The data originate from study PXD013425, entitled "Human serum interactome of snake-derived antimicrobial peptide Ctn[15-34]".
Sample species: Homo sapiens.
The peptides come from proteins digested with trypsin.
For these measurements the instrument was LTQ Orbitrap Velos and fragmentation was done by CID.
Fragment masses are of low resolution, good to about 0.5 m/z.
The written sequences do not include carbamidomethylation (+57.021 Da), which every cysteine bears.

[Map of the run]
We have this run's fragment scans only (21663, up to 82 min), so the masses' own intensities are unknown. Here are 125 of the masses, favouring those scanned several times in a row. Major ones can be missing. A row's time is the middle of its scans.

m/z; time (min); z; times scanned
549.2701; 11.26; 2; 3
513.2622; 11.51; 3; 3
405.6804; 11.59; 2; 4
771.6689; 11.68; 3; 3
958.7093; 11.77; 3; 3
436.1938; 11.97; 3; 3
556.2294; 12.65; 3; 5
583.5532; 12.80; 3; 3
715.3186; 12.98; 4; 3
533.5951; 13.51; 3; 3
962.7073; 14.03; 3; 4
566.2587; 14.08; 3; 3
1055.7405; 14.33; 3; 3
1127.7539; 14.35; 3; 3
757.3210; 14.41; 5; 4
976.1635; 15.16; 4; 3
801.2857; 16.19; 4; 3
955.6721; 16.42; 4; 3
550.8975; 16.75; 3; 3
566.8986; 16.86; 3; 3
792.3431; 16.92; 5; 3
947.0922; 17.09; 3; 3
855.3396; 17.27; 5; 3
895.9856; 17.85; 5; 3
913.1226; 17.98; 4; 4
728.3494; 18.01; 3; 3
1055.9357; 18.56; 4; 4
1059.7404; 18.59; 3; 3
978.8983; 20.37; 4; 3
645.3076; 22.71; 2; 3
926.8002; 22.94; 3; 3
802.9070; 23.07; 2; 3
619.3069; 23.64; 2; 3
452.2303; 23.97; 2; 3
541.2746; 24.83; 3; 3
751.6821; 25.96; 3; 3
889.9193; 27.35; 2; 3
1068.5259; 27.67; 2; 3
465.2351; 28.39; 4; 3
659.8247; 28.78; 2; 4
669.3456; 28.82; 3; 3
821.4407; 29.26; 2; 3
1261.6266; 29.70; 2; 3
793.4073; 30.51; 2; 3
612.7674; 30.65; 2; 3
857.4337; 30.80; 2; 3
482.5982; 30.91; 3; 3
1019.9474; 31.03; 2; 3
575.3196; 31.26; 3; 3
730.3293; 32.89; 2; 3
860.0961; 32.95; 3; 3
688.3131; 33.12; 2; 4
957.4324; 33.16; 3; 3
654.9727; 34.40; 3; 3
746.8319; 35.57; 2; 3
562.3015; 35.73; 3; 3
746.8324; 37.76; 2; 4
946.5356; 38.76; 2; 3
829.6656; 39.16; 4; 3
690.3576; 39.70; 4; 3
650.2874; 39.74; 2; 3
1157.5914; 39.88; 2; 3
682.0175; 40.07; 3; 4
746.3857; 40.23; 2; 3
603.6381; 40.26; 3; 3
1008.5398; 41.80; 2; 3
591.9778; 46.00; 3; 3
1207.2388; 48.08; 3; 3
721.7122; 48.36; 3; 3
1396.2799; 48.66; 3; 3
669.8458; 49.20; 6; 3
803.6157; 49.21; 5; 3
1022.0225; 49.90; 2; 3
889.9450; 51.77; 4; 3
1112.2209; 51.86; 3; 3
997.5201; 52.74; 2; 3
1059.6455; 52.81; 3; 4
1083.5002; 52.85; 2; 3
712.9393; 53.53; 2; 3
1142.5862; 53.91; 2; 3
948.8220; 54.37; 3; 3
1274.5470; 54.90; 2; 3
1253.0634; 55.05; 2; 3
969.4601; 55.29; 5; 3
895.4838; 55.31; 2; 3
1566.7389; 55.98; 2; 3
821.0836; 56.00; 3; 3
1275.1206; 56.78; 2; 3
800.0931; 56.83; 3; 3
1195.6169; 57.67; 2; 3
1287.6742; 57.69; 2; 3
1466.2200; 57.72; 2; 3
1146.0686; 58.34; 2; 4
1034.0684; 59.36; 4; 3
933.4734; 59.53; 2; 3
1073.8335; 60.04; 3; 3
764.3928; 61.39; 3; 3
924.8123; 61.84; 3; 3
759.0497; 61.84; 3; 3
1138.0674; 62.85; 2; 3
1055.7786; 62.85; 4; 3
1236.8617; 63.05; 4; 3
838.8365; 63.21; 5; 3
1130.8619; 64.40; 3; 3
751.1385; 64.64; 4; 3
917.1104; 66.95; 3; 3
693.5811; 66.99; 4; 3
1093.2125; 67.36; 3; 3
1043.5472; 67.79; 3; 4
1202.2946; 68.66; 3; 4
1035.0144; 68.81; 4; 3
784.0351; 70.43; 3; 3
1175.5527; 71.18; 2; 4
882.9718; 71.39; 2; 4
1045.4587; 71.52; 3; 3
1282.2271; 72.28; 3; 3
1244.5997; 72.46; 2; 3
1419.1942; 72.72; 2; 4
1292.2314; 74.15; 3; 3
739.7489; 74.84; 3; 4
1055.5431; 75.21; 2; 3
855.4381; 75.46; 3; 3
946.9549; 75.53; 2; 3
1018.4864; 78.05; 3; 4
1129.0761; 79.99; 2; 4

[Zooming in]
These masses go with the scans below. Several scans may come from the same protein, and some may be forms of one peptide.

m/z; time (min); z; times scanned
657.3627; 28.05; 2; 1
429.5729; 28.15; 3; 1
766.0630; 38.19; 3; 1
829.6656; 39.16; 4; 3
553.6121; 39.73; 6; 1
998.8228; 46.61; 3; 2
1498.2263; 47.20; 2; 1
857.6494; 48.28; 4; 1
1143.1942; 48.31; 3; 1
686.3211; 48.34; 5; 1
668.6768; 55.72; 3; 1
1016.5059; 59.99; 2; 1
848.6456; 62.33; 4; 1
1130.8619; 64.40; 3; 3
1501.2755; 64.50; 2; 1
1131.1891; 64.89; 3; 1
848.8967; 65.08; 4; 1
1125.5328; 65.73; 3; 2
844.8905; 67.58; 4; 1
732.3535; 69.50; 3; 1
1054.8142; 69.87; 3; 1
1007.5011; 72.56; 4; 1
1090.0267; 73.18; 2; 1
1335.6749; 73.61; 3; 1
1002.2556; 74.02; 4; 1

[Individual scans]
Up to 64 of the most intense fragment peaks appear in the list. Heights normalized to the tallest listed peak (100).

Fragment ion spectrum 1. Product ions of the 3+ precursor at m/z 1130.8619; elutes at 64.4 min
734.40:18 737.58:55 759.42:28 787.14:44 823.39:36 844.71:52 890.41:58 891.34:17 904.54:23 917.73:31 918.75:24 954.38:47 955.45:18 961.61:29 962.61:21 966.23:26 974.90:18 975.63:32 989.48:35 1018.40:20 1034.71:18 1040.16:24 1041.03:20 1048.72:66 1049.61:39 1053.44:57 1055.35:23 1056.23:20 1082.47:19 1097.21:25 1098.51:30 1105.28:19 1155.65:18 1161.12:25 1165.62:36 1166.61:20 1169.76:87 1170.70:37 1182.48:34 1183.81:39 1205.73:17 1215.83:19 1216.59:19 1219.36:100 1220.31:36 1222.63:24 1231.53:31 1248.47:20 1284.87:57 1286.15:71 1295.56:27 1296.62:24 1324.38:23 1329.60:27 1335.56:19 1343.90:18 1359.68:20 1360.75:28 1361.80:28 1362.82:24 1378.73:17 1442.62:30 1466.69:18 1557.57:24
Rank 1: GRFPLYNLGFGHNVDFNFLEVMSM(+15.99)ENNGR
Confidence: 98%
Protein: Inter-alpha-trypsin inhibitor heavy chain H1 (ITIH1, P19827)
What each peak is: b21++ at 1219.36, b20++ at 1169.76, b18++ at 1048.72, y9 at 1053.44, b22++ at 1284.87, b13++ at 737.58, b15++ at 844.71, y8 at 954.38, b14++ at 787.14, y7 at 823.39, b10 at 1165.62, y10 at 1182.48, y12 at 1442.62, b8 at 961.61, y11 at 1295.56, b11 at 1222.63, y11 isotope at 1296.62, b8 isotope at 962.61, b10 isotope at 1166.61, b9 at 1018.40, b12 at 1359.68, b19++ at 1105.28, y21++ at 1215.83, b6 at 734.40, b17++ at 974.90, y8 isotope at 955.45

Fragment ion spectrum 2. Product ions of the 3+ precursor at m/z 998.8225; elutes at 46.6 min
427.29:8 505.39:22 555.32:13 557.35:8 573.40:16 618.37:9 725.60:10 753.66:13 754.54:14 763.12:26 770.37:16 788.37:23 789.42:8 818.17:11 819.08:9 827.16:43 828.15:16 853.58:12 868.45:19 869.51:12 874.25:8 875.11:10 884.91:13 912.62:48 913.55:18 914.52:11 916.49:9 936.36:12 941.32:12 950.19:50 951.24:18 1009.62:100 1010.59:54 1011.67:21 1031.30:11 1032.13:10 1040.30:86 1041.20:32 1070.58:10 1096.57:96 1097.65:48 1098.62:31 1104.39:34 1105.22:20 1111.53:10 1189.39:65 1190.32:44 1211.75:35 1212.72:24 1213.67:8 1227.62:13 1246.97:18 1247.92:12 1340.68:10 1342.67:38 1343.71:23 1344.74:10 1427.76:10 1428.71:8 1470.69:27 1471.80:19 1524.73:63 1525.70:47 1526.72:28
Rank 1: GMADQDGLKPTIDKPSEDSPPLEMLGPR
Confidence: 99%
Protein: Inter-alpha-trypsin inhibitor heavy chain H1 (ITIH1, P19827)
What each peak is: y9 at 1009.62, y10 at 1096.57, y19++ at 1040.30, y22++ at 1189.39, y14 at 1524.73, y9 isotope at 1010.59, b18++ at 950.19, y8 at 912.62, y10 isotope at 1097.65, y14 isotope at 1525.70, y15++ at 827.16, b13 at 1342.67, b23++ or y11 at 1211.75, y20++ at 1104.39, b14 at 1470.69, y14++ at 763.12, b13 isotope at 1343.71, b8 at 788.37, y9++ at 505.39, b14 isotope at 1471.80, y23++ at 1246.97, y8 isotope at 913.55, y5 at 573.40, b8-H2O at 770.37, y5-H2O at 555.32, b12 at 1227.62, y16++ at 884.91, y26+++ at 936.36, y12 at 1340.68, y13 at 1427.76, b9 at 916.49, b6 at 618.37, y13 isotope at 1428.71, b8 isotope at 789.42, y24+++ at 874.25

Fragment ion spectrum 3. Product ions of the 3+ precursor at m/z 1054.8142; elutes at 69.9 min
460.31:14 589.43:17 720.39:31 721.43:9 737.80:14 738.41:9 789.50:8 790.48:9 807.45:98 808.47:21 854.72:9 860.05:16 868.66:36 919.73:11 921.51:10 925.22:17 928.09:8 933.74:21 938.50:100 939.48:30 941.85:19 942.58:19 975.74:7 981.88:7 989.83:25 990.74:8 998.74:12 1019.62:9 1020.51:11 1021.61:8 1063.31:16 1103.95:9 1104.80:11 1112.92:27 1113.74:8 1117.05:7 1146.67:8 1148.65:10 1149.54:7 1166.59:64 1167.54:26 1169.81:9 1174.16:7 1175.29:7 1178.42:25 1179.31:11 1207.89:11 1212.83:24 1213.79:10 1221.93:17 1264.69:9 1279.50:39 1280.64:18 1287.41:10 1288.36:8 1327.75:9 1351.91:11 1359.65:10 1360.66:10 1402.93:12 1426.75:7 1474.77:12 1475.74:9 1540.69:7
Rank 1: FPLYNLGFGHN(+0.98)VDFNFLEVMSMENNGR
Confidence: 65%
Other possibilities: FPLYNLGFGHNVDFN(+0.98)FLEVMSMENNGR, probability 15%
Protein: Inter-alpha-trypsin inhibitor heavy chain H1 (ITIH1, P19827), if the peptide is right
What each peak is for the leading candidate: y8 at 938.50, y7 at 807.45, y10 at 1166.59, y11 at 1279.50, b15++ at 868.66, y6 at 720.39, y8 isotope at 939.48, y10 isotope at 1167.54, y7 isotope at 808.47, b16-H2O++ at 933.74, b16++ or y16-H2O++ at 942.58, y11 isotope at 1280.64, y5 at 589.43, b15-H2O++ at 860.05, y4 at 460.31, y9-NH3 at 1020.51, y10-H2O at 1148.65, b20-H2O++ at 1169.81, y22++ at 1264.69, y6 isotope at 721.43, b13++ at 738.41, y9-H2O at 1019.62, y9-NH3 isotope at 1021.61, b10 at 1146.67, y7-H2O at 789.50, y12 at 1426.75, y13 at 1540.69

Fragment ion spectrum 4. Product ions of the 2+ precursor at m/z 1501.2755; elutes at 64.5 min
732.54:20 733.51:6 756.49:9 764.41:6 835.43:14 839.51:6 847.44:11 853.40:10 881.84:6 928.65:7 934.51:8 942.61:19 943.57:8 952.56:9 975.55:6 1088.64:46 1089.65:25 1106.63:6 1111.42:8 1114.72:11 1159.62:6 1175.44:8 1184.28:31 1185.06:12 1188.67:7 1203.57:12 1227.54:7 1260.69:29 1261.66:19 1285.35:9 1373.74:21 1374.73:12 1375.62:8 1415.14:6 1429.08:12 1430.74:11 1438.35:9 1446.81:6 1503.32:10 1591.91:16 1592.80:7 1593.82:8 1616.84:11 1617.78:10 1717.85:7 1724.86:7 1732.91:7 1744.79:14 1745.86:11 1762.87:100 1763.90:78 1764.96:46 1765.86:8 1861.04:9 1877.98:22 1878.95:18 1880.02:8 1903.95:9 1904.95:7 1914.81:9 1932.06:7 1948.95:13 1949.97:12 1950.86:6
Rank 1: TAFISDFAVTADGNAFIGDIKDKVTAWK
Confidence: 99%
Protein: Inter-alpha-trypsin inhibitor heavy chain H1 (ITIH1, P19827)
What each peak is: y16 at 1762.87, y16 isotope at 1763.90, y9 at 1088.64, y22++ at 1184.28, y11 at 1260.69, y9 isotope at 1089.65, y17 at 1877.98, y12 at 1373.74, y6 at 732.54, y11 isotope at 1261.66, y17 isotope at 1878.95, y14 at 1591.91, b8-H2O at 835.43, y18 at 1948.95, y18 isotope at 1949.97, y10 at 1203.57, y12 isotope at 1374.73, y7 at 847.44, b8 at 853.40, b9 at 952.56, y24++ at 1285.35, b9-H2O at 934.51, y14 isotope at 1592.80, b17-NH3 at 1724.86, y18-NH3 at 1932.06, b7-H2O at 764.41, b11-H2O at 1106.63, y6 isotope at 733.51, y8 at 975.55, y16++ at 881.84, y26++ at 1415.14

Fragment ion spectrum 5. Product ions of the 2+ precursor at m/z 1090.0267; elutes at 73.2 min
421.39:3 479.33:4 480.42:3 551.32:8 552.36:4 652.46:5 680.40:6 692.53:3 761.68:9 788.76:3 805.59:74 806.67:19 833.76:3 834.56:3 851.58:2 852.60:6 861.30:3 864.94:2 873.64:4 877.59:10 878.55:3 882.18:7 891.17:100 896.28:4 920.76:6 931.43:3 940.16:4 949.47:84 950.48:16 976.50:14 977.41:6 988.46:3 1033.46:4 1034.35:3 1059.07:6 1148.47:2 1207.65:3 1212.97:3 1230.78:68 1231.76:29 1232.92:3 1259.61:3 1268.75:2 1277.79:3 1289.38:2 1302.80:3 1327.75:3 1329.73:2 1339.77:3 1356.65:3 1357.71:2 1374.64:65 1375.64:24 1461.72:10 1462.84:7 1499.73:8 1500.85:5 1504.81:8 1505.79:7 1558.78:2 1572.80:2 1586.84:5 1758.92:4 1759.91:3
Rank 1: ILGDMQPGDYFDLVLFGTR with a sodium ion in place of a proton (+21.982 Da); the site is not settled
Confidence: 90%
Protein: Inter-alpha-trypsin inhibitor heavy chain H1 (ITIH1, P19827)
What each peak is: b9 at 949.47, y7 at 805.59, y10 at 1230.78, b12 at 1374.64, y10 isotope at 1231.76, b12 isotope at 1375.64, y7 isotope at 806.67, b9 isotope at 950.48, y13 at 1499.73, b6 at 680.40, a6 at 652.46, y13 isotope at 1500.85, b14 at 1586.84, b5 at 552.36, y15 at 1758.92, y6 at 692.53, b4 at 421.39, y15 isotope at 1759.91, b8 at 834.56, b11 at 1259.61, b9-H2O at 931.43, b12-H2O at 1356.65, y11-H2O at 1327.75, a14 at 1558.78

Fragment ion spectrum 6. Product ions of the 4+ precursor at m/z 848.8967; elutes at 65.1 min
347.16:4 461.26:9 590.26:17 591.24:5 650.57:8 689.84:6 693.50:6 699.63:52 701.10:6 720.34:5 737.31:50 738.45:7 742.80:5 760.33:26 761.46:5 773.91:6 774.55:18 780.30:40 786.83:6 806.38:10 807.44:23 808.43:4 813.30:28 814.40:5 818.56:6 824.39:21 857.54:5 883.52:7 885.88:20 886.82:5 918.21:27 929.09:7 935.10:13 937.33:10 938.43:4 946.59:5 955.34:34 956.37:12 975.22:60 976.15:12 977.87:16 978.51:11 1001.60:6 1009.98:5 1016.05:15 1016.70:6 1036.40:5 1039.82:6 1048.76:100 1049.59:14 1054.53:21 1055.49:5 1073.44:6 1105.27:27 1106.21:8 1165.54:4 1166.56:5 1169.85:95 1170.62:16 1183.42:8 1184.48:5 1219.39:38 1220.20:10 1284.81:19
Rank 1: GRFPLYNLGFGHNVDFNFLEVMSM(+15.99)ENN(+0.98)GR isolated at M+1
Confidence: 85%
Protein: Inter-alpha-trypsin inhibitor heavy chain H1 (ITIH1, P19827)
What each peak is: b18++ at 1048.76, b20++ at 1169.85, b17++ at 975.22, b18+++ at 699.63, y6 at 737.31, b20+++ at 780.30, b21++ at 1219.39, y8 at 955.34, b21+++ at 813.30, b19++ at 1105.27, b16++ at 918.21, y7 at 824.39, y9 at 1054.53, b23+++ at 885.88, b22++ at 1284.81, y5 at 590.26, b25+++ at 977.87, b26+++ at 1016.05, b24+++ or y24-H2O+++ at 935.10, y8 isotope at 956.37, y8-H2O at 937.33, y7-H2O at 806.38, y4 at 461.26, b17+++ at 650.57, y10 at 1183.42, y6 isotope at 738.45, b14++ at 786.83, b9-NH3 at 1001.60, y10 isotope at 1184.48, y6-NH3 at 720.34, y10-NH3 at 1166.56, y5 isotope at 591.24, y9 isotope at 1055.49, y9-H2O at 1036.40, y3 at 347.16

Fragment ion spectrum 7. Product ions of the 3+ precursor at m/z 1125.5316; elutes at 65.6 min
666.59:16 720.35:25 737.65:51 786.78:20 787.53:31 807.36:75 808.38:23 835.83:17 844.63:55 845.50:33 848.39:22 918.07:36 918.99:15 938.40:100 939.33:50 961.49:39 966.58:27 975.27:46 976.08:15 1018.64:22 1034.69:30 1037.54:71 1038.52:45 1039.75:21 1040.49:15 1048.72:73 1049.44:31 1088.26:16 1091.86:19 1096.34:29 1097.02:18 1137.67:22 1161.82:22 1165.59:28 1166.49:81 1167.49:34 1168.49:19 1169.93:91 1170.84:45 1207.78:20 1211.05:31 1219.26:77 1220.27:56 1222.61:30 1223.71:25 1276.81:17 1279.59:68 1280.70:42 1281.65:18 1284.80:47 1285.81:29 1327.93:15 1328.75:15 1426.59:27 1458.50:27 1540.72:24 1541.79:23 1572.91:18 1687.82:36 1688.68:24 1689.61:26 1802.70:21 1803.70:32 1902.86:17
Against scan 1, the neutral mass is about 15.99 Da lighter. Recurring here: scan 1's b9, b10, b11, b17++, b18++, b20++, b21++ and b22++. Shifted by that mass: scan 1's y7 to 807.36, y8 to 938.40, y9 to 1037.54, y10 to 1166.49, y11 to 1279.59.
Rank 1: GRFPLYNLGFGHNVDFNFLEVMSMENNGR
Confidence: 99%
Protein: Inter-alpha-trypsin inhibitor heavy chain H1 (ITIH1, P19827)
What each peak is: y8 at 938.40, b20++ at 1169.93, y10 at 1166.49, b21++ at 1219.26, y7 at 807.36, b18++ at 1048.72, y9 at 1037.54, y11 at 1279.59, b15++ or y14++ at 844.63, y19+++ or b13++ at 737.65, y8 isotope at 939.33, b22++ at 1284.80, b17++ at 975.27, y9 isotope at 1038.52, y11 isotope at 1280.70, b8 at 961.49, b15 or y14 at 1687.82, b16++ at 918.07, y10 isotope at 1167.49, b11 at 1222.61, b10 at 1165.59, y12 at 1426.59, b25++ at 1458.50, b11 isotope at 1223.71, y6 at 720.35, y13 at 1540.72, y13 isotope at 1541.79, y7 isotope at 808.38, a10 at 1137.67, b7 at 848.39, b9 at 1018.64, y15 at 1802.70, b14++ or y20+++ at 786.78, y21++ at 1207.78

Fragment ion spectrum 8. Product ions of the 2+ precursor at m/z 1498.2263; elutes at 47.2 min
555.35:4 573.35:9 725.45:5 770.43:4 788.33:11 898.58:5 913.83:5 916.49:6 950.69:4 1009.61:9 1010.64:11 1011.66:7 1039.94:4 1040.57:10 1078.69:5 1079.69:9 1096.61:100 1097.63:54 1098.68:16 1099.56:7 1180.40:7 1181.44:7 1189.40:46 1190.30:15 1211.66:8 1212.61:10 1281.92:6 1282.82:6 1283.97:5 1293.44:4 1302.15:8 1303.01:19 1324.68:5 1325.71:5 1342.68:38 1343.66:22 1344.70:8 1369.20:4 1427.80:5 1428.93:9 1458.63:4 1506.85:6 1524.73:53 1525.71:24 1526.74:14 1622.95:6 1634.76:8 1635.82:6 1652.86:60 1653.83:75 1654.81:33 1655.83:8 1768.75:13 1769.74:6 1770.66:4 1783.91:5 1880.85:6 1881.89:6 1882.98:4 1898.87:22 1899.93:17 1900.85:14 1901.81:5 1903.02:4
Rank 1: GMADQDGLKPTIDKPSEDSPPLEMLGPR isolated at M+1
Confidence: 85%
Protein: Inter-alpha-trypsin inhibitor heavy chain H1 (ITIH1, P19827)
What each peak is: y10 at 1096.61, y15 isotope at 1653.83, y15 at 1652.86, y10 isotope at 1097.63, y14 at 1524.73, y22++ at 1189.40, b13 at 1342.68, y14 isotope at 1525.71, b13 isotope at 1343.66, b18 at 1898.87, b18 isotope at 1899.93, b8 at 788.33, y9 at 1009.61, y5 at 573.35, y15-H2O at 1634.76, y11 at 1211.66, y14-H2O at 1506.85, b18-H2O at 1880.85, b9 at 916.49, y13 at 1427.80, y10-H2O at 1078.69, b17 at 1783.91, b13-H2O at 1324.68, y5-H2O at 555.35, b8-H2O at 770.43

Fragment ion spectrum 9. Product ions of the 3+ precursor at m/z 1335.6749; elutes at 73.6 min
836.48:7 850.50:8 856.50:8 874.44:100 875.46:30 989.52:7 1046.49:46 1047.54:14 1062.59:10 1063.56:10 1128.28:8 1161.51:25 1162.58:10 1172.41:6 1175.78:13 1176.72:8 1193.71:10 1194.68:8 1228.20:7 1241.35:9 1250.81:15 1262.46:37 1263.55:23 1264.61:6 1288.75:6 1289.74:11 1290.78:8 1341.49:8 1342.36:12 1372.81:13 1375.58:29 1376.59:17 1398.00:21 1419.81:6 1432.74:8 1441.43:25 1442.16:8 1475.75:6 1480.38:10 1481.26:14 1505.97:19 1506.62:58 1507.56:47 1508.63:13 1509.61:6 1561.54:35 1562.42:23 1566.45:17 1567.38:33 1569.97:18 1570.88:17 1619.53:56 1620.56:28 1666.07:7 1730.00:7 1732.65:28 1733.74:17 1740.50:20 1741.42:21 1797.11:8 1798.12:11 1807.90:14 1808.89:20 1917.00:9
Rank 1: GIEILNQVQESLPELSNHASILIMLTDGDPTEGVTDR
Confidence: 99%
Protein: Inter-alpha-trypsin inhibitor heavy chain H1 (ITIH1, P19827)
What each peak is: y8 at 874.44, y14 at 1506.62, y30++ or y15 at 1619.53, y14 isotope at 1507.56, y10 at 1046.49, y12 at 1262.46, y8 isotope at 875.46, y13 at 1375.58, y16 at 1732.65, y27++ at 1441.43, y11 at 1161.51, y12 isotope at 1263.55, y26++ at 1398.00, y32++ at 1740.50, y28++ at 1505.97, y29++ at 1569.97, y13 isotope at 1376.59, b29++ at 1566.45, y16 isotope at 1733.74, b34++ at 1807.90, y10 isotope at 1047.54, b22++ or b11-H2O at 1193.71, b27++ at 1480.38, y11 isotope at 1162.58, b23-H2O++ at 1241.35, y33++ at 1797.11, b8-NH3 at 850.50, y25++ at 1341.49, y23++ at 1228.20, y9 at 989.52, b32++ at 1730.00

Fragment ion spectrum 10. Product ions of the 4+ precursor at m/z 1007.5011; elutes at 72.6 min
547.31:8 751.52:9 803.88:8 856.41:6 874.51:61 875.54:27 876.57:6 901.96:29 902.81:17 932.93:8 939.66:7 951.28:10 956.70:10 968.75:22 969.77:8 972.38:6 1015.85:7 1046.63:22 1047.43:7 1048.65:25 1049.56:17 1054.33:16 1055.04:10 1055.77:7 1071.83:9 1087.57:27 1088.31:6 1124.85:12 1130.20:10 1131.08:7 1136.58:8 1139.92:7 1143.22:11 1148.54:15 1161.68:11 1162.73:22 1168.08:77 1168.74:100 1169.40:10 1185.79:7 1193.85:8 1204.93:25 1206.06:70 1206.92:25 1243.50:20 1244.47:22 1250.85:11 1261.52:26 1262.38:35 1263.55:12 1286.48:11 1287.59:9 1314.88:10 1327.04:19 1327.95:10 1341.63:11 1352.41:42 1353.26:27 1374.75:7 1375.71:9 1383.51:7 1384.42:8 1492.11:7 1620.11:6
Relative to scan 9, the neutral mass is about 21.97 Da heavier. The peaks in common include scan 9's y8, y10, y11, y12 and y13. Moved by the same mass, divided by the ion's charge: scan 9's y25++ to 1352.41.
Rank 1: GIEILNQVQESLPELSNHASILIMLTDGDPTEGVTDR and a sodium ion in place of a proton (+21.982 Da), position not fixed by the fragments
Confidence: 90%
Protein: Inter-alpha-trypsin inhibitor heavy chain H1 (ITIH1, P19827)
What each peak is: y32+++ at 1168.08, y33+++ at 1206.06, y8 at 874.51, y25++ at 1352.41, y12 at 1262.38, y25+++ at 901.96, y8 isotope at 875.54, y30+++ at 1087.57, b23++ at 1261.52, b22++ at 1204.93, y27+++ at 968.75, y10 at 1046.63, y34+++ at 1243.50, b24++ at 1327.04, y29+++ at 1054.33, b21++ at 1148.54, y12 isotope at 1263.55, b10 at 1124.85, y11 at 1161.68, y35+++ at 1286.48, y31+++ at 1130.20, y13 at 1375.71, b7-NH3 at 751.52, y5 at 547.31, y26+++ at 939.66, b25++ at 1383.51, y8-H2O at 856.41, y9-NH3 at 972.38

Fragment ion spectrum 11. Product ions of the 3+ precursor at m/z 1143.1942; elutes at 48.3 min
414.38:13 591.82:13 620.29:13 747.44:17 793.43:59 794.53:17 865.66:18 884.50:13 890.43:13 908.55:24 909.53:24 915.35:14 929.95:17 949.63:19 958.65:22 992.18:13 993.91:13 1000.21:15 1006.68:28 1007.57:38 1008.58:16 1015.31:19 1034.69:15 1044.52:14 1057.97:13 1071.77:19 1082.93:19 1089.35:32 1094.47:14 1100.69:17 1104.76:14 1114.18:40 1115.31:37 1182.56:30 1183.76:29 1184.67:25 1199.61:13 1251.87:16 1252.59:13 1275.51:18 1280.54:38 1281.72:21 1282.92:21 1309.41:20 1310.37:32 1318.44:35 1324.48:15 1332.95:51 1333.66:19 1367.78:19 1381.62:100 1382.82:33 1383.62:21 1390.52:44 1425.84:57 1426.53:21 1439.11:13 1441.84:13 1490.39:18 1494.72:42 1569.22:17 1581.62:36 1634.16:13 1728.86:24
Rank 1: QSSFKADVQAHGEGQEFSITCLVDEEEMKK
Confidence: 99%
Protein: Inter-alpha-trypsin inhibitor heavy chain H1 (ITIH1, P19827)
What each peak is: y11 at 1381.62, y6 at 793.43, y25++ at 1425.84, y23++ at 1332.95, y24++ at 1390.52, y12 at 1494.72, y8 at 1007.57, y10 at 1280.54, y13 at 1581.62, b24++ at 1318.44, b11-NH3 at 1182.56, y14 at 1728.86, y7 at 908.55, b18-H2O++ at 958.65, y10 isotope at 1281.72, b24-H2O++ at 1309.41, y28+++ at 1071.77, b13-H2O at 1367.78, y6 isotope at 794.53, b7-NH3 at 747.44, y29+++ at 1100.69, y8 isotope at 1008.58, b23-H2O++ at 1251.87, b10-H2O at 1044.52, y16++ or y26+++ at 993.91, b11 at 1199.61, y7-H2O at 890.43

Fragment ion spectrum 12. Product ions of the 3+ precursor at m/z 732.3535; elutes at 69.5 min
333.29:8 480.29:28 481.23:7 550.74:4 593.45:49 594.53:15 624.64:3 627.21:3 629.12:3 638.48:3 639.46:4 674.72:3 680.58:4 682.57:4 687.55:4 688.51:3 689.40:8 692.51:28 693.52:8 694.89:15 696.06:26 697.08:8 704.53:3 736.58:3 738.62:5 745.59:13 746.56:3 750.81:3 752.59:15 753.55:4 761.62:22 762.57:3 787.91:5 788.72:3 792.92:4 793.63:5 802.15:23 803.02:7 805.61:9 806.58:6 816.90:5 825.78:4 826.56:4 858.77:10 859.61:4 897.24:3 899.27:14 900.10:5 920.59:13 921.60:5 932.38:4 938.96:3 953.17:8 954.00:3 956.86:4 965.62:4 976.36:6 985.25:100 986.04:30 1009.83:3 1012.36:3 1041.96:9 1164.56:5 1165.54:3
Rank 1: no peptide assigned

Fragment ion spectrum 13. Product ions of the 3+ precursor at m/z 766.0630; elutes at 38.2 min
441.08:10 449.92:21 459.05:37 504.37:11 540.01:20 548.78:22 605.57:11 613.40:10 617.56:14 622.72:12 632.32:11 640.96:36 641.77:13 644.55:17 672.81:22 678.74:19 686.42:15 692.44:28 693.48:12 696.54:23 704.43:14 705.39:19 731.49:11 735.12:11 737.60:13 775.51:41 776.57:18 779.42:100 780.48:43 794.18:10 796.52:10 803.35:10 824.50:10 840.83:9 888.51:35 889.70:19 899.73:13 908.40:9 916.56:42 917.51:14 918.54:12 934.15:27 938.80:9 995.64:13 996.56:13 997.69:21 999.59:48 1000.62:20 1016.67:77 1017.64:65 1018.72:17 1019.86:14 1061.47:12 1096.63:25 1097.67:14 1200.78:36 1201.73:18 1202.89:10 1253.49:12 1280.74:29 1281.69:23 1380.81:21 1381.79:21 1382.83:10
Rank 1: RTFVLSALQPSPT(-18.01)HSSSNTQR
Confidence: 85%
Protein: Inter-alpha-trypsin inhibitor heavy chain H1 (ITIH1, P19827)
What each peak is: y7 at 779.42, b9 at 1016.67, y9 at 999.59, y7 isotope at 780.48, y8 at 916.56, b7 at 775.51, y8++ at 459.05, y12++ at 640.96, b11 at 1200.78, y12 at 1280.74, y6 at 692.44, y10 at 1096.63, y12 isotope at 1281.69, b19++ at 997.69, b13 at 1380.81, b13 isotope at 1381.79, y9 isotope at 1000.62, b11 isotope at 1201.73, b7 isotope at 776.57, b5 at 617.56, y8 isotope at 917.51, y10 isotope at 1097.67, b6 at 704.43, y6 isotope at 693.48, b4 at 504.37, b15-H2O++ at 794.18, b15++ at 803.35, y16++ at 840.83

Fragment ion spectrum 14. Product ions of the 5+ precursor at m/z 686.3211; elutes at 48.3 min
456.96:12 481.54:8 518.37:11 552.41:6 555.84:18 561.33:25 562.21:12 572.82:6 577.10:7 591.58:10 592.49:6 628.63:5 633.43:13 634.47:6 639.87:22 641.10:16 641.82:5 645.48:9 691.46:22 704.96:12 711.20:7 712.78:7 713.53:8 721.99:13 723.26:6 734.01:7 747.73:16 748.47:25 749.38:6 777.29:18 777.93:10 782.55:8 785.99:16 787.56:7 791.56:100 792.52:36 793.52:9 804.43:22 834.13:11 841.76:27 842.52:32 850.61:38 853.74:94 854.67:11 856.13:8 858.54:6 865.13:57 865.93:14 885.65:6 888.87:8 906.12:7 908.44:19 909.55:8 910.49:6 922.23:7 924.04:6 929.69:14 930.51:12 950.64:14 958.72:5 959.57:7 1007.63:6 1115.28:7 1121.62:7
Rank 1: QSSFKADVQAHGEGQEFSITCLVDEEEMKK
Confidence: 99%
Protein: Inter-alpha-trypsin inhibitor heavy chain H1 (ITIH1, P19827)
What each peak is: y13++ at 791.56, y14++ at 865.13, b16++ at 850.61, y11++ at 691.46, y7 at 908.44, b15++ at 785.99, y15++ at 929.69, b14++ at 721.99, b18+++ at 645.48, y7 isotope at 909.55, y19++ at 1115.28, b17++ at 924.04, y8 at 1007.63

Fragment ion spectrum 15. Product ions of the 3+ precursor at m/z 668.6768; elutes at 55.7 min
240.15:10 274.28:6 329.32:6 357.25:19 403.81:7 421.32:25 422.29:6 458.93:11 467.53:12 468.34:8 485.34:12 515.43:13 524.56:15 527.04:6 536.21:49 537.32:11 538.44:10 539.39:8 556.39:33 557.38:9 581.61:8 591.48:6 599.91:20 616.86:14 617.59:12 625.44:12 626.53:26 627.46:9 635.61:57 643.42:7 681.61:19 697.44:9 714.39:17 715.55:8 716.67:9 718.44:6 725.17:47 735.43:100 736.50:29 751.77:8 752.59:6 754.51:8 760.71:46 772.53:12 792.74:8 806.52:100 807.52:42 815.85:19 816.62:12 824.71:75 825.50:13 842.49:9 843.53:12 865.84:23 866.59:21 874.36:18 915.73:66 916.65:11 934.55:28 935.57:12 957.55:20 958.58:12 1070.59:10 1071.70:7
Rank 1: GSLVQASEANLQAAQDFVR
Confidence: 99%
Protein: Inter-alpha-trypsin inhibitor heavy chain H1 (ITIH1, P19827)
What each peak is: y6 at 735.43, y7 at 806.52, y15++ at 824.71, b18++ at 915.73, b13++ at 635.61, y4 or b11++ at 536.21, y13++ at 725.17, y14++ at 760.71, y7 isotope at 807.52, b6 at 556.39, y6 isotope at 736.50, y8 at 934.55, b13-H2O++ at 626.53, y3 at 421.32, b10 at 957.55, b12++ at 599.91, b4 at 357.25, y12++ at 681.61, y9++ at 524.56, y11++ at 616.86, b7-H2O at 625.44, b8 at 772.53, b10 isotope at 958.58, b9 at 843.53, y8 isotope at 935.57, b5 at 485.34, b3-H2O at 240.15, b11 at 1070.59, b6 isotope at 557.38, b16++ at 792.74, b8-H2O at 754.51, y10++ at 581.61, b11 isotope at 1071.70, b7 at 643.42, y7++ at 403.81, b11-H2O++ at 527.04, a4 at 329.32, y6-NH3 at 718.44, y2 at 274.28

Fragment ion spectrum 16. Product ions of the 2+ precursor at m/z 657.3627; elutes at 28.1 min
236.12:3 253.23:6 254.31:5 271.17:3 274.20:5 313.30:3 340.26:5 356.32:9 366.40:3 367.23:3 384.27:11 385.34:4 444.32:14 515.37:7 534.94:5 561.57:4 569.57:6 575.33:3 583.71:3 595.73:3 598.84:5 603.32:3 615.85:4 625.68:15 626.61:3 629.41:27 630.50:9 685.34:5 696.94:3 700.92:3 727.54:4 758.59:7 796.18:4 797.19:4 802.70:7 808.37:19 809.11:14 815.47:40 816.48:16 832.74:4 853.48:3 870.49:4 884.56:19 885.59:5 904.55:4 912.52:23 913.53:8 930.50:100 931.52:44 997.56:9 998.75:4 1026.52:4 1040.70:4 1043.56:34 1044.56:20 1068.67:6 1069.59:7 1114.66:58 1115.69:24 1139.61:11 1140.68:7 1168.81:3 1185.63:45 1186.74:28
Rank 1: KAAIS(+27.99)GENAGLVR
Confidence: 90%
Protein: Inter-alpha-trypsin inhibitor heavy chain H1 (ITIH1, P19827)
What each peak is: y9 at 930.50, y11 at 1114.66, y12 at 1185.63, y9 isotope at 931.52, y8 at 815.47, y10 at 1043.56, y12 isotope at 1186.74, y6 at 629.41, y11 isotope at 1115.69, y9-H2O at 912.52, y10 isotope at 1044.56, y8 isotope at 816.48, y4 at 444.32, b4 at 384.27, b12 at 1139.61, y6 isotope at 630.50, a4 at 356.32, b12 isotope at 1140.68, y5 at 515.37, b3-H2O at 253.23, y2 at 274.20, b7 at 685.34, b11 at 1040.70, y10-NH3 at 1026.52, b9 at 870.49, b9-NH3 at 853.48, b4-H2O at 366.40, b3 at 271.17

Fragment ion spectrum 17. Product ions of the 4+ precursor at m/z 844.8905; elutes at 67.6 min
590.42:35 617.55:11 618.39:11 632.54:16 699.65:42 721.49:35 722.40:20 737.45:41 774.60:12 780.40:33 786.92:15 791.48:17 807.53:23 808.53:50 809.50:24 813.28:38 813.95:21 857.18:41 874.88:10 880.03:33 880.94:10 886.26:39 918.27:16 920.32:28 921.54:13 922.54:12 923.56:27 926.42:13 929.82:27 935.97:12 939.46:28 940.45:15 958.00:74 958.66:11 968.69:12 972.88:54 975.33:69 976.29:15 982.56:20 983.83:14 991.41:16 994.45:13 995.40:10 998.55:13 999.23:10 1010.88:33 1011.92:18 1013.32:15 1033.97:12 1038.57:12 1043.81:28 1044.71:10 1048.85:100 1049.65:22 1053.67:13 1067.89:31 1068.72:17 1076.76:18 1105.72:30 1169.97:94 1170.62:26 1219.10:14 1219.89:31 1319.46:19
Rank 1: GRFPLYNLGFGHNVDFN(+0.98)FLEVMSMENN(+0.98)GR
Confidence: 60%
Other possibilities: GRFPLYNLGFGHN(+0.98)VDFNFLEVMSMENN(+0.98)GR, probability 15%; GRFPLYNLGFGHNVDFN(+0.98)FLEVMSMEN(+0.98)NGR, probability 10%
Protein: Inter-alpha-trypsin inhibitor heavy chain H1 (ITIH1, P19827)
What each peak is for the leading candidate: b20++ at 1169.97, y7 at 808.53, b13++ or b19+++ at 737.45, b23+++ at 886.26, y6 at 721.49, y5 at 590.42, b21++ at 1219.89, b19++ at 1105.72, y8 at 939.46, y7 isotope at 809.50, y6 isotope at 722.40, y7-NH3 at 791.48, b16++ at 918.27, y8 isotope at 940.45, y9 at 1038.57

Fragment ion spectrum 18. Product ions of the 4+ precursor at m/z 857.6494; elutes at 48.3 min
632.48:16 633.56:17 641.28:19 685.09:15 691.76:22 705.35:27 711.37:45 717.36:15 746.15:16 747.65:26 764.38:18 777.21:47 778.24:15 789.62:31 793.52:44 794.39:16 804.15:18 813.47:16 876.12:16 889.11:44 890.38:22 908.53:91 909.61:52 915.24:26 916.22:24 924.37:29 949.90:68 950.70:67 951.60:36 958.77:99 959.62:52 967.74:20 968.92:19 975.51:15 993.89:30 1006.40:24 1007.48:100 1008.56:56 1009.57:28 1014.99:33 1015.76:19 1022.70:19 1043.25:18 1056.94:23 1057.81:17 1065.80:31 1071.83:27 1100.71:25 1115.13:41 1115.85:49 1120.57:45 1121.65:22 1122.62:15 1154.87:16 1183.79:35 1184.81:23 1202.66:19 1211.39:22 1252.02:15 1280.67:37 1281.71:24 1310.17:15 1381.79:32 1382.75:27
Same neutral mass as scan 14, at another charge and at about the same time. Shared peaks include scan 14's b17++, y7, y8 and y19++.
Rank 1: QSSFKADVQAHGEGQEFSITCLVDEEEMKK
Confidence: 99%
Protein: Inter-alpha-trypsin inhibitor heavy chain H1 (ITIH1, P19827)
What each peak is: y8 at 1007.48, y7 at 908.53, y8 isotope at 1008.56, y7 isotope at 909.61, y9 at 1120.57, y23+++ at 889.11, y6 at 793.52, y19++ at 1115.13, y10 at 1280.67, y20++ at 1183.79, y11 at 1381.79, y20+++ at 789.62, y16++ or y26+++ at 993.89, b17++ at 924.37, y28+++ at 1071.83, b17-H2O++ at 915.24, y10 isotope at 1281.71, y9 isotope at 1121.65, b22++ at 1211.39, b18++ at 967.74, b7 at 764.38, y21+++ at 813.47, y6 isotope at 794.39, b21++ at 1154.87

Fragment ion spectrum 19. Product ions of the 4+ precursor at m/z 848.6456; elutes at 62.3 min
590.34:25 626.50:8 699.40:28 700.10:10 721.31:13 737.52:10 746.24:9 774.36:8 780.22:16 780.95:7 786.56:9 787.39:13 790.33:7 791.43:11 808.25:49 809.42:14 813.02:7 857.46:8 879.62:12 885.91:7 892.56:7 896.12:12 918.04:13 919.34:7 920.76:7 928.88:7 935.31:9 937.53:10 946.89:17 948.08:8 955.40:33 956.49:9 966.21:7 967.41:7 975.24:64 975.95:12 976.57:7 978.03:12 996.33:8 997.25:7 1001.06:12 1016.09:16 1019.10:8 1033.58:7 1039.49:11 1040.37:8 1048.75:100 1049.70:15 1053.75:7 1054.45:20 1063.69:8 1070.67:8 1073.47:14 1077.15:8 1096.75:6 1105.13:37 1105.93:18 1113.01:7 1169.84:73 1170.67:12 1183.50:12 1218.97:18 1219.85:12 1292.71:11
Against scan 1, the neutral mass is about 0.99 Da heavier. Recurring here: scan 1's b14++, b17++, b18++, b19++ and b20++.
Rank 1: GRFPLYNLGFGHNVDFNFLEVM(+15.99)SMENN(+0.98)GR
Confidence: 80%
Other possibilities: GRFPLYNLGFGHNVDFNFLEVM(+15.99)SMEN(+0.98)NGR, probability 15%
Protein: Inter-alpha-trypsin inhibitor heavy chain H1 (ITIH1, P19827)
What each peak is for the leading candidate: b18++ at 1048.75, b20++ at 1169.84, b17++ at 975.24, y7 at 808.25, b19++ at 1105.13, y8 at 955.40, y5 at 590.34, y9 at 1054.45, y7 isotope at 809.42, y6 at 721.31, b14++ at 787.39, b16++ at 918.04, y10 at 1183.50, b18-H2O++ at 1039.49, b22++ at 1292.71, y8 isotope at 956.49, y7-H2O at 790.33

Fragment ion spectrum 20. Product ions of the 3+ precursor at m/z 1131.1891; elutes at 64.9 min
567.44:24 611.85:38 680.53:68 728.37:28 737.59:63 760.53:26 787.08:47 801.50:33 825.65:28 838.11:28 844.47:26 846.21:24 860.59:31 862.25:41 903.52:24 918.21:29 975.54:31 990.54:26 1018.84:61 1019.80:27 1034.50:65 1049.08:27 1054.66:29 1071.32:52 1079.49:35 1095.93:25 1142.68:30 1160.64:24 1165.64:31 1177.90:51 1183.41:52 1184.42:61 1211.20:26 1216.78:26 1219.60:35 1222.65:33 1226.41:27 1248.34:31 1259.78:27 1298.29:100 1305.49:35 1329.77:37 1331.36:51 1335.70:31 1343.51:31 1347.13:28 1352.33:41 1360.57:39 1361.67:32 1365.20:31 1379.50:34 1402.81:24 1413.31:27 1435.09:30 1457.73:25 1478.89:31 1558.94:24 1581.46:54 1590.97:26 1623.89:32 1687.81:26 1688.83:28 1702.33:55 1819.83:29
Rank 1: GRFPLYNLGFGHNVDFNFLEVM(+15.99)SMENN(+0.98)GR
Confidence: 40%
Other possibilities: GRFPLYNLGFGHNVDFN(+0.98)FLEVM(+15.99)SMENNGR, probability 30%; GRFPLYNLGFGHNVDFNFLEVM(+15.99)SMEN(+0.98)NGR, probability 10%
Protein: Inter-alpha-trypsin inhibitor heavy chain H1 (ITIH1, P19827), if the peptide is right
What each peak is for the leading candidate: b12++ at 680.53, b13++ at 737.59, y10 at 1183.41, b14++ at 787.08, b22+++ at 862.25, b11++ at 611.85, y23++ at 1329.77, b21++ at 1219.60, b11 at 1222.65, b10 at 1165.64, y15 at 1819.83, b16++ at 918.21, b15 isotope at 1688.83, b15 at 1687.81, a9 at 990.54, b20-H2O++ at 1160.64

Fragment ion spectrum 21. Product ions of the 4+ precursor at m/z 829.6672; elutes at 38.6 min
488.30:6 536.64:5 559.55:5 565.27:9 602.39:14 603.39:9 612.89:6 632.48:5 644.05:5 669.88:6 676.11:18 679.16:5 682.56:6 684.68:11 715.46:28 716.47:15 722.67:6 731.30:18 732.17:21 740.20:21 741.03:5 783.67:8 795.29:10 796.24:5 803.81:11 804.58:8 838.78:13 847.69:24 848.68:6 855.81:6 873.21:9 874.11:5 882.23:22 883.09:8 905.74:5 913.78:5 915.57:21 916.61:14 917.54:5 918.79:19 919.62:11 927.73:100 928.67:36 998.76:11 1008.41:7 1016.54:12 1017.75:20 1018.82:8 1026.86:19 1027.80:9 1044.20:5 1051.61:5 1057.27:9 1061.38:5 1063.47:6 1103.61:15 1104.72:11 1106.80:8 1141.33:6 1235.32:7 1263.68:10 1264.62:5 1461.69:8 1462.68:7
Rank 1: KGHVLFRPTVSQQQSCPTCSTSLLNGHFK isolated at M+1
Confidence: 60%
Other possibilities: KGHVLFRPTVSQQ(+0.98)QSCPTCSTSLLNGHFK, probability 10%; KGHVLFRPTVSQ(+0.98)QQSCPTCSTSLLNGHFK, probability 10%
Protein: Inter-alpha-trypsin inhibitor heavy chain H1 (ITIH1, P19827), if the peptide is right
What each peak is for the leading candidate: b16++ at 927.73, y6 at 715.46, b15++ at 847.69, b13++ at 740.20, y8 at 915.57, b18-H2O++ at 1017.75, b18++ at 1026.86, b12++ at 676.11, y6 isotope at 716.47, y10 at 1103.61, y5 at 602.39, y8 isotope at 916.61, y9 at 1016.54, y10 isotope at 1104.72, b14++ at 803.81, y11 at 1263.68, y13 at 1461.69, b19++ at 1106.80, b22-H2O++ at 1235.32, y13 isotope at 1462.68, y4 at 488.30, b6 at 682.56, y11 isotope at 1264.62, y11++ at 632.48

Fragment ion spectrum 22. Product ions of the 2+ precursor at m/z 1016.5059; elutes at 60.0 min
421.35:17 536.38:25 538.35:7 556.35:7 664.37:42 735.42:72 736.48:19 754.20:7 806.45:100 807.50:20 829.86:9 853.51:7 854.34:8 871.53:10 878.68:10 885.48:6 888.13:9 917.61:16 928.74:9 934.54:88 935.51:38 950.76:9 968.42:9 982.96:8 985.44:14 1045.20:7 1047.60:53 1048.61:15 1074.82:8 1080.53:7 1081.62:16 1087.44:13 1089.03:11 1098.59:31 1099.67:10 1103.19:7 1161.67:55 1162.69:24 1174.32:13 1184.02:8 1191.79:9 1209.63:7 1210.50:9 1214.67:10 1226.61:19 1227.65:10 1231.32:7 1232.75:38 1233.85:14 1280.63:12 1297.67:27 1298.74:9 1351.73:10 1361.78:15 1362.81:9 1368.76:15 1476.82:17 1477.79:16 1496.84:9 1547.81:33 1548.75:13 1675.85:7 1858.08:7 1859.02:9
Against scan 15, this peptide measures about 27.99 Da heavier. The peaks in common include that scan's b6, y3, y6, y7 and y8. Moved by the same mass: scan 15's b9 to 871.53, b10 to 985.44, b11 to 1098.59.
Rank 1: GSLVQAS(+27.99)EANLQAAQDFVR
Confidence: 90%
Protein: Inter-alpha-trypsin inhibitor heavy chain H1 (ITIH1, P19827)
What each peak is: y7 at 806.45, y8 at 934.54, y6 at 735.42, y10 at 1161.67, y9 at 1047.60, y5 at 664.37, y8 isotope at 935.51, y11 at 1232.75, y14 at 1547.81, b11 at 1098.59, b13 at 1297.67, y4 at 536.38, y10 isotope at 1162.69, y7 isotope at 807.50, b12 at 1226.61, y6 isotope at 736.48, y13 at 1476.82, y3 at 421.35, y13 isotope at 1477.79, b11-NH3 at 1081.62, y8-NH3 at 917.61, y12 at 1361.78, b14 at 1368.76, y9 isotope at 1048.61, y11 isotope at 1233.85, b10 at 985.44, y14 isotope at 1548.75, b13-NH3 at 1280.63, b9 at 871.53, y11-H2O at 1214.67, b14-NH3 at 1351.73, b12 isotope at 1227.65, b11 isotope at 1099.67, y12 isotope at 1362.81, b15 at 1496.84, b13 isotope at 1298.74, b10-NH3 at 968.42, y16++ at 888.13, b18 isotope at 1859.02, b9-NH3 at 854.34, b6 at 556.35, y15 at 1675.85, b9-H2O at 853.51, b11-H2O at 1080.53, b18 at 1858.08, b6-H2O at 538.35, b12-NH3 at 1209.63

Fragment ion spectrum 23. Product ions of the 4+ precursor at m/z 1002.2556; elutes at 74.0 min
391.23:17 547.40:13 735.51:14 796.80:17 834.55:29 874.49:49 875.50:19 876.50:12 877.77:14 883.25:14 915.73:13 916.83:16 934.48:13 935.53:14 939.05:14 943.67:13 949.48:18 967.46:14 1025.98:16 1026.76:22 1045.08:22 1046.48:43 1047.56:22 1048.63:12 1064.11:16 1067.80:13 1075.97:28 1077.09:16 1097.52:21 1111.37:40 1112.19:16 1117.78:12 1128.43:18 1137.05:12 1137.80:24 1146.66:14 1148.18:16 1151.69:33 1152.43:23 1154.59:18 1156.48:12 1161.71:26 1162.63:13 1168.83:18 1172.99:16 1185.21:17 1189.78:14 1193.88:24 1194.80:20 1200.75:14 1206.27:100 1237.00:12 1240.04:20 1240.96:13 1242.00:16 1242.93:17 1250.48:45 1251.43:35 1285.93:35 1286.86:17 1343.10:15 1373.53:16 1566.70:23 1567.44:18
Rank 1: GIEILN(+0.98)QVQESLPELSNHASILIMLTDGDPTEGVTDR
Confidence: 25%
Other possibilities: GIEILNQ(+0.98)VQESLPELSNHASILIMLTDGDPTEGVTDR, probability 15%; GIEILNQVQ(+0.98)ESLPELSNHASILIMLTDGDPTEGVTDR, probability 15%; GIEILNQVQESLPELSN(+0.98)HASILIMLTDGDPTEGVTDR, probability 10%
Protein: Inter-alpha-trypsin inhibitor heavy chain H1 (ITIH1, P19827), if the peptide is right
What each peak is for the leading candidate: y8 at 874.49, b23++ at 1250.48, y10 at 1046.48, y11 at 1161.71, b21++ at 1137.80, b29++ at 1566.70, y10 isotope at 1047.56, y8 isotope at 875.50, y3 at 391.23, b22-H2O++ at 1185.21, y18++ at 967.46, y5 at 547.40, y11 isotope at 1162.63

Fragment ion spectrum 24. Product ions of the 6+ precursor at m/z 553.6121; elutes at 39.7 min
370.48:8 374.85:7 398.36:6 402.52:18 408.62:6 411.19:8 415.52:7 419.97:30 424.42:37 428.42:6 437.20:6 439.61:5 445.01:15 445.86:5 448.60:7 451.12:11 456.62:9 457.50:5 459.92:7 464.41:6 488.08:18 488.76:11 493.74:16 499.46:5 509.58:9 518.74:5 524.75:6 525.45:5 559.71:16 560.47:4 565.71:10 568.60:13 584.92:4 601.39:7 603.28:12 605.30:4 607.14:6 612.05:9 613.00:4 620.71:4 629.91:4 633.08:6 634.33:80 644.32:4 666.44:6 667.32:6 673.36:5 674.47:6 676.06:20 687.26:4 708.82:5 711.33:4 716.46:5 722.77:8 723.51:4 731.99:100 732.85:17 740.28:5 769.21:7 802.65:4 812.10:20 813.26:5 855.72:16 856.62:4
Rank 1: KGHVLFRPTVSQQQSCPTCSTSLLN(+0.98)GHFK isolated at M+1
Confidence: 85%
Protein: Inter-alpha-trypsin inhibitor heavy chain H1 (ITIH1, P19827)
What each peak is: y13++ at 731.99, b7++ at 419.97, b12++ at 676.06, y14++ at 812.10, y4 at 488.08, y15++ at 855.72, b10++ at 568.60, y5 at 603.28, b11++ at 612.05, y6 at 716.46

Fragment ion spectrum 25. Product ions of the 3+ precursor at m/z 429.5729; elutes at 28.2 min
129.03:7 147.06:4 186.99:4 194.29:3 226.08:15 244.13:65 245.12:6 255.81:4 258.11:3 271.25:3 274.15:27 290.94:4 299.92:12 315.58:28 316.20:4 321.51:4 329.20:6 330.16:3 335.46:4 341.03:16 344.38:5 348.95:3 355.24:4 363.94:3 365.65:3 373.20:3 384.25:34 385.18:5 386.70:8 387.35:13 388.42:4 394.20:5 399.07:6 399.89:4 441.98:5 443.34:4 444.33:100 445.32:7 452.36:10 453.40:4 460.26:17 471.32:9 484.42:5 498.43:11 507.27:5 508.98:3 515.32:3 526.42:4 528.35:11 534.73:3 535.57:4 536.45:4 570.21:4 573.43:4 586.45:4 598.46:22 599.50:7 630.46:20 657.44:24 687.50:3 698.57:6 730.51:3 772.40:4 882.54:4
Against scan 16, this peptide measures about 27.01 Da lighter. Recurring here: scan 16's b3, b4, y2, y4 and y5.
Rank 1: KAAISGEN(+0.98)AGLVR
Confidence: 99%
Protein: Inter-alpha-trypsin inhibitor heavy chain H1 (ITIH1, P19827)
What each peak is: y4 at 444.33, b4 at 384.25, y6++ at 315.58, y2 at 274.15, b7 at 657.44, y6 at 630.46, y3 at 387.35, b11-H2O++ or y5-NH3 at 498.43, b6 at 528.35, y9++ at 452.36, b5 at 471.32, b8++ at 386.70, y4 isotope at 445.32, b7++ at 329.20, b11++ at 507.27, b4 isotope at 385.18, b8 at 772.40, y3 isotope at 388.42, b3 at 271.25, y10++ at 508.98, y5 at 515.32

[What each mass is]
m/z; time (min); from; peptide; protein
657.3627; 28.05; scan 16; KAAIS(+27.99)GENAGLVR; ITIH1
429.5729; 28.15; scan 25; KAAISGEN(+0.98)AGLVR; ITIH1
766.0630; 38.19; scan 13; RTFVLSALQPSPT(-18.01)HSSSNTQR; ITIH1
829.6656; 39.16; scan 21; KGHVLFRPTVSQQQSCPTCSTSLLNGHFK isolated at M+1 (uncertain); ITIH1, if the peptide is right
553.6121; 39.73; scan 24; KGHVLFRPTVSQQQSCPTCSTSLLN(+0.98)GHFK isolated at M+1; ITIH1
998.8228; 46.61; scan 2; GMADQDGLKPTIDKPSEDSPPLEMLGPR; ITIH1
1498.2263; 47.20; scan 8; GMADQDGLKPTIDKPSEDSPPLEMLGPR isolated at M+1; ITIH1
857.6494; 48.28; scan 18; QSSFKADVQAHGEGQEFSITCLVDEEEMKK; ITIH1
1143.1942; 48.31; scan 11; QSSFKADVQAHGEGQEFSITCLVDEEEMKK; ITIH1
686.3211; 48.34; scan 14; QSSFKADVQAHGEGQEFSITCLVDEEEMKK; ITIH1
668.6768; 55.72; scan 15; GSLVQASEANLQAAQDFVR; ITIH1
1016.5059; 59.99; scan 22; GSLVQAS(+27.99)EANLQAAQDFVR; ITIH1
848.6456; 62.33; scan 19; GRFPLYNLGFGHNVDFNFLEVM(+15.99)SMENN(+0.98)GR (site uncertain); ITIH1
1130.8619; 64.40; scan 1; GRFPLYNLGFGHNVDFNFLEVMSM(+15.99)ENNGR; ITIH1
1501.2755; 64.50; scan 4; TAFISDFAVTADGNAFIGDIKDKVTAWK; ITIH1
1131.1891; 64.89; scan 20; GRFPLYNLGFGHNVDFNFLEVM(+15.99)SMENN(+0.98)GR (only a guess); ITIH1, if the peptide is right
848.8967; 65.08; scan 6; GRFPLYNLGFGHNVDFNFLEVMSM(+15.99)ENN(+0.98)GR isolated at M+1; ITIH1
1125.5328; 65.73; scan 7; GRFPLYNLGFGHNVDFNFLEVMSMENNGR; ITIH1
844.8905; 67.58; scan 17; GRFPLYNLGFGHNVDFN(+0.98)FLEVMSMENN(+0.98)GR (site uncertain); ITIH1
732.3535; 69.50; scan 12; unknown; -
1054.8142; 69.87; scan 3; FPLYNLGFGHN(+0.98)VDFNFLEVMSMENNGR (uncertain); ITIH1, if the peptide is right
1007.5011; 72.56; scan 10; GIEILNQVQESLPELSNHASILIMLTDGDPTEGVTDR + a sodium ion in place of a proton (+21.982 Da) (site open); ITIH1
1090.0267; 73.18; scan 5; ILGDMQPGDYFDLVLFGTR, carrying a sodium ion in place of a proton (+21.982 Da) at an undetermined site; ITIH1
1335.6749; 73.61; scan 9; GIEILNQVQESLPELSNHASILIMLTDGDPTEGVTDR; ITIH1
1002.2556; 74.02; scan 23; GIEILN(+0.98)QVQESLPELSNHASILIMLTDGDPTEGVTDR (only a guess); ITIH1, if the peptide is right

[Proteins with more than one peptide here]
- Scans 1, 2, 4, 5, 6, 7, 8, 9, 10, 11, 13, 14, 15, 16, 17, 18, 19, 22, 24 and 25: 10 peptides of Inter-alpha-trypsin inhibitor heavy chain H1 (ITIH1, P19827). These scans cover residues 94-121, 125-137, 229-257, 318-336, 342-360, 377-413, 426-454, 520-549 and 613-661 of its 911 residues. Scans 3, 20, 21 and 23 may belong here too.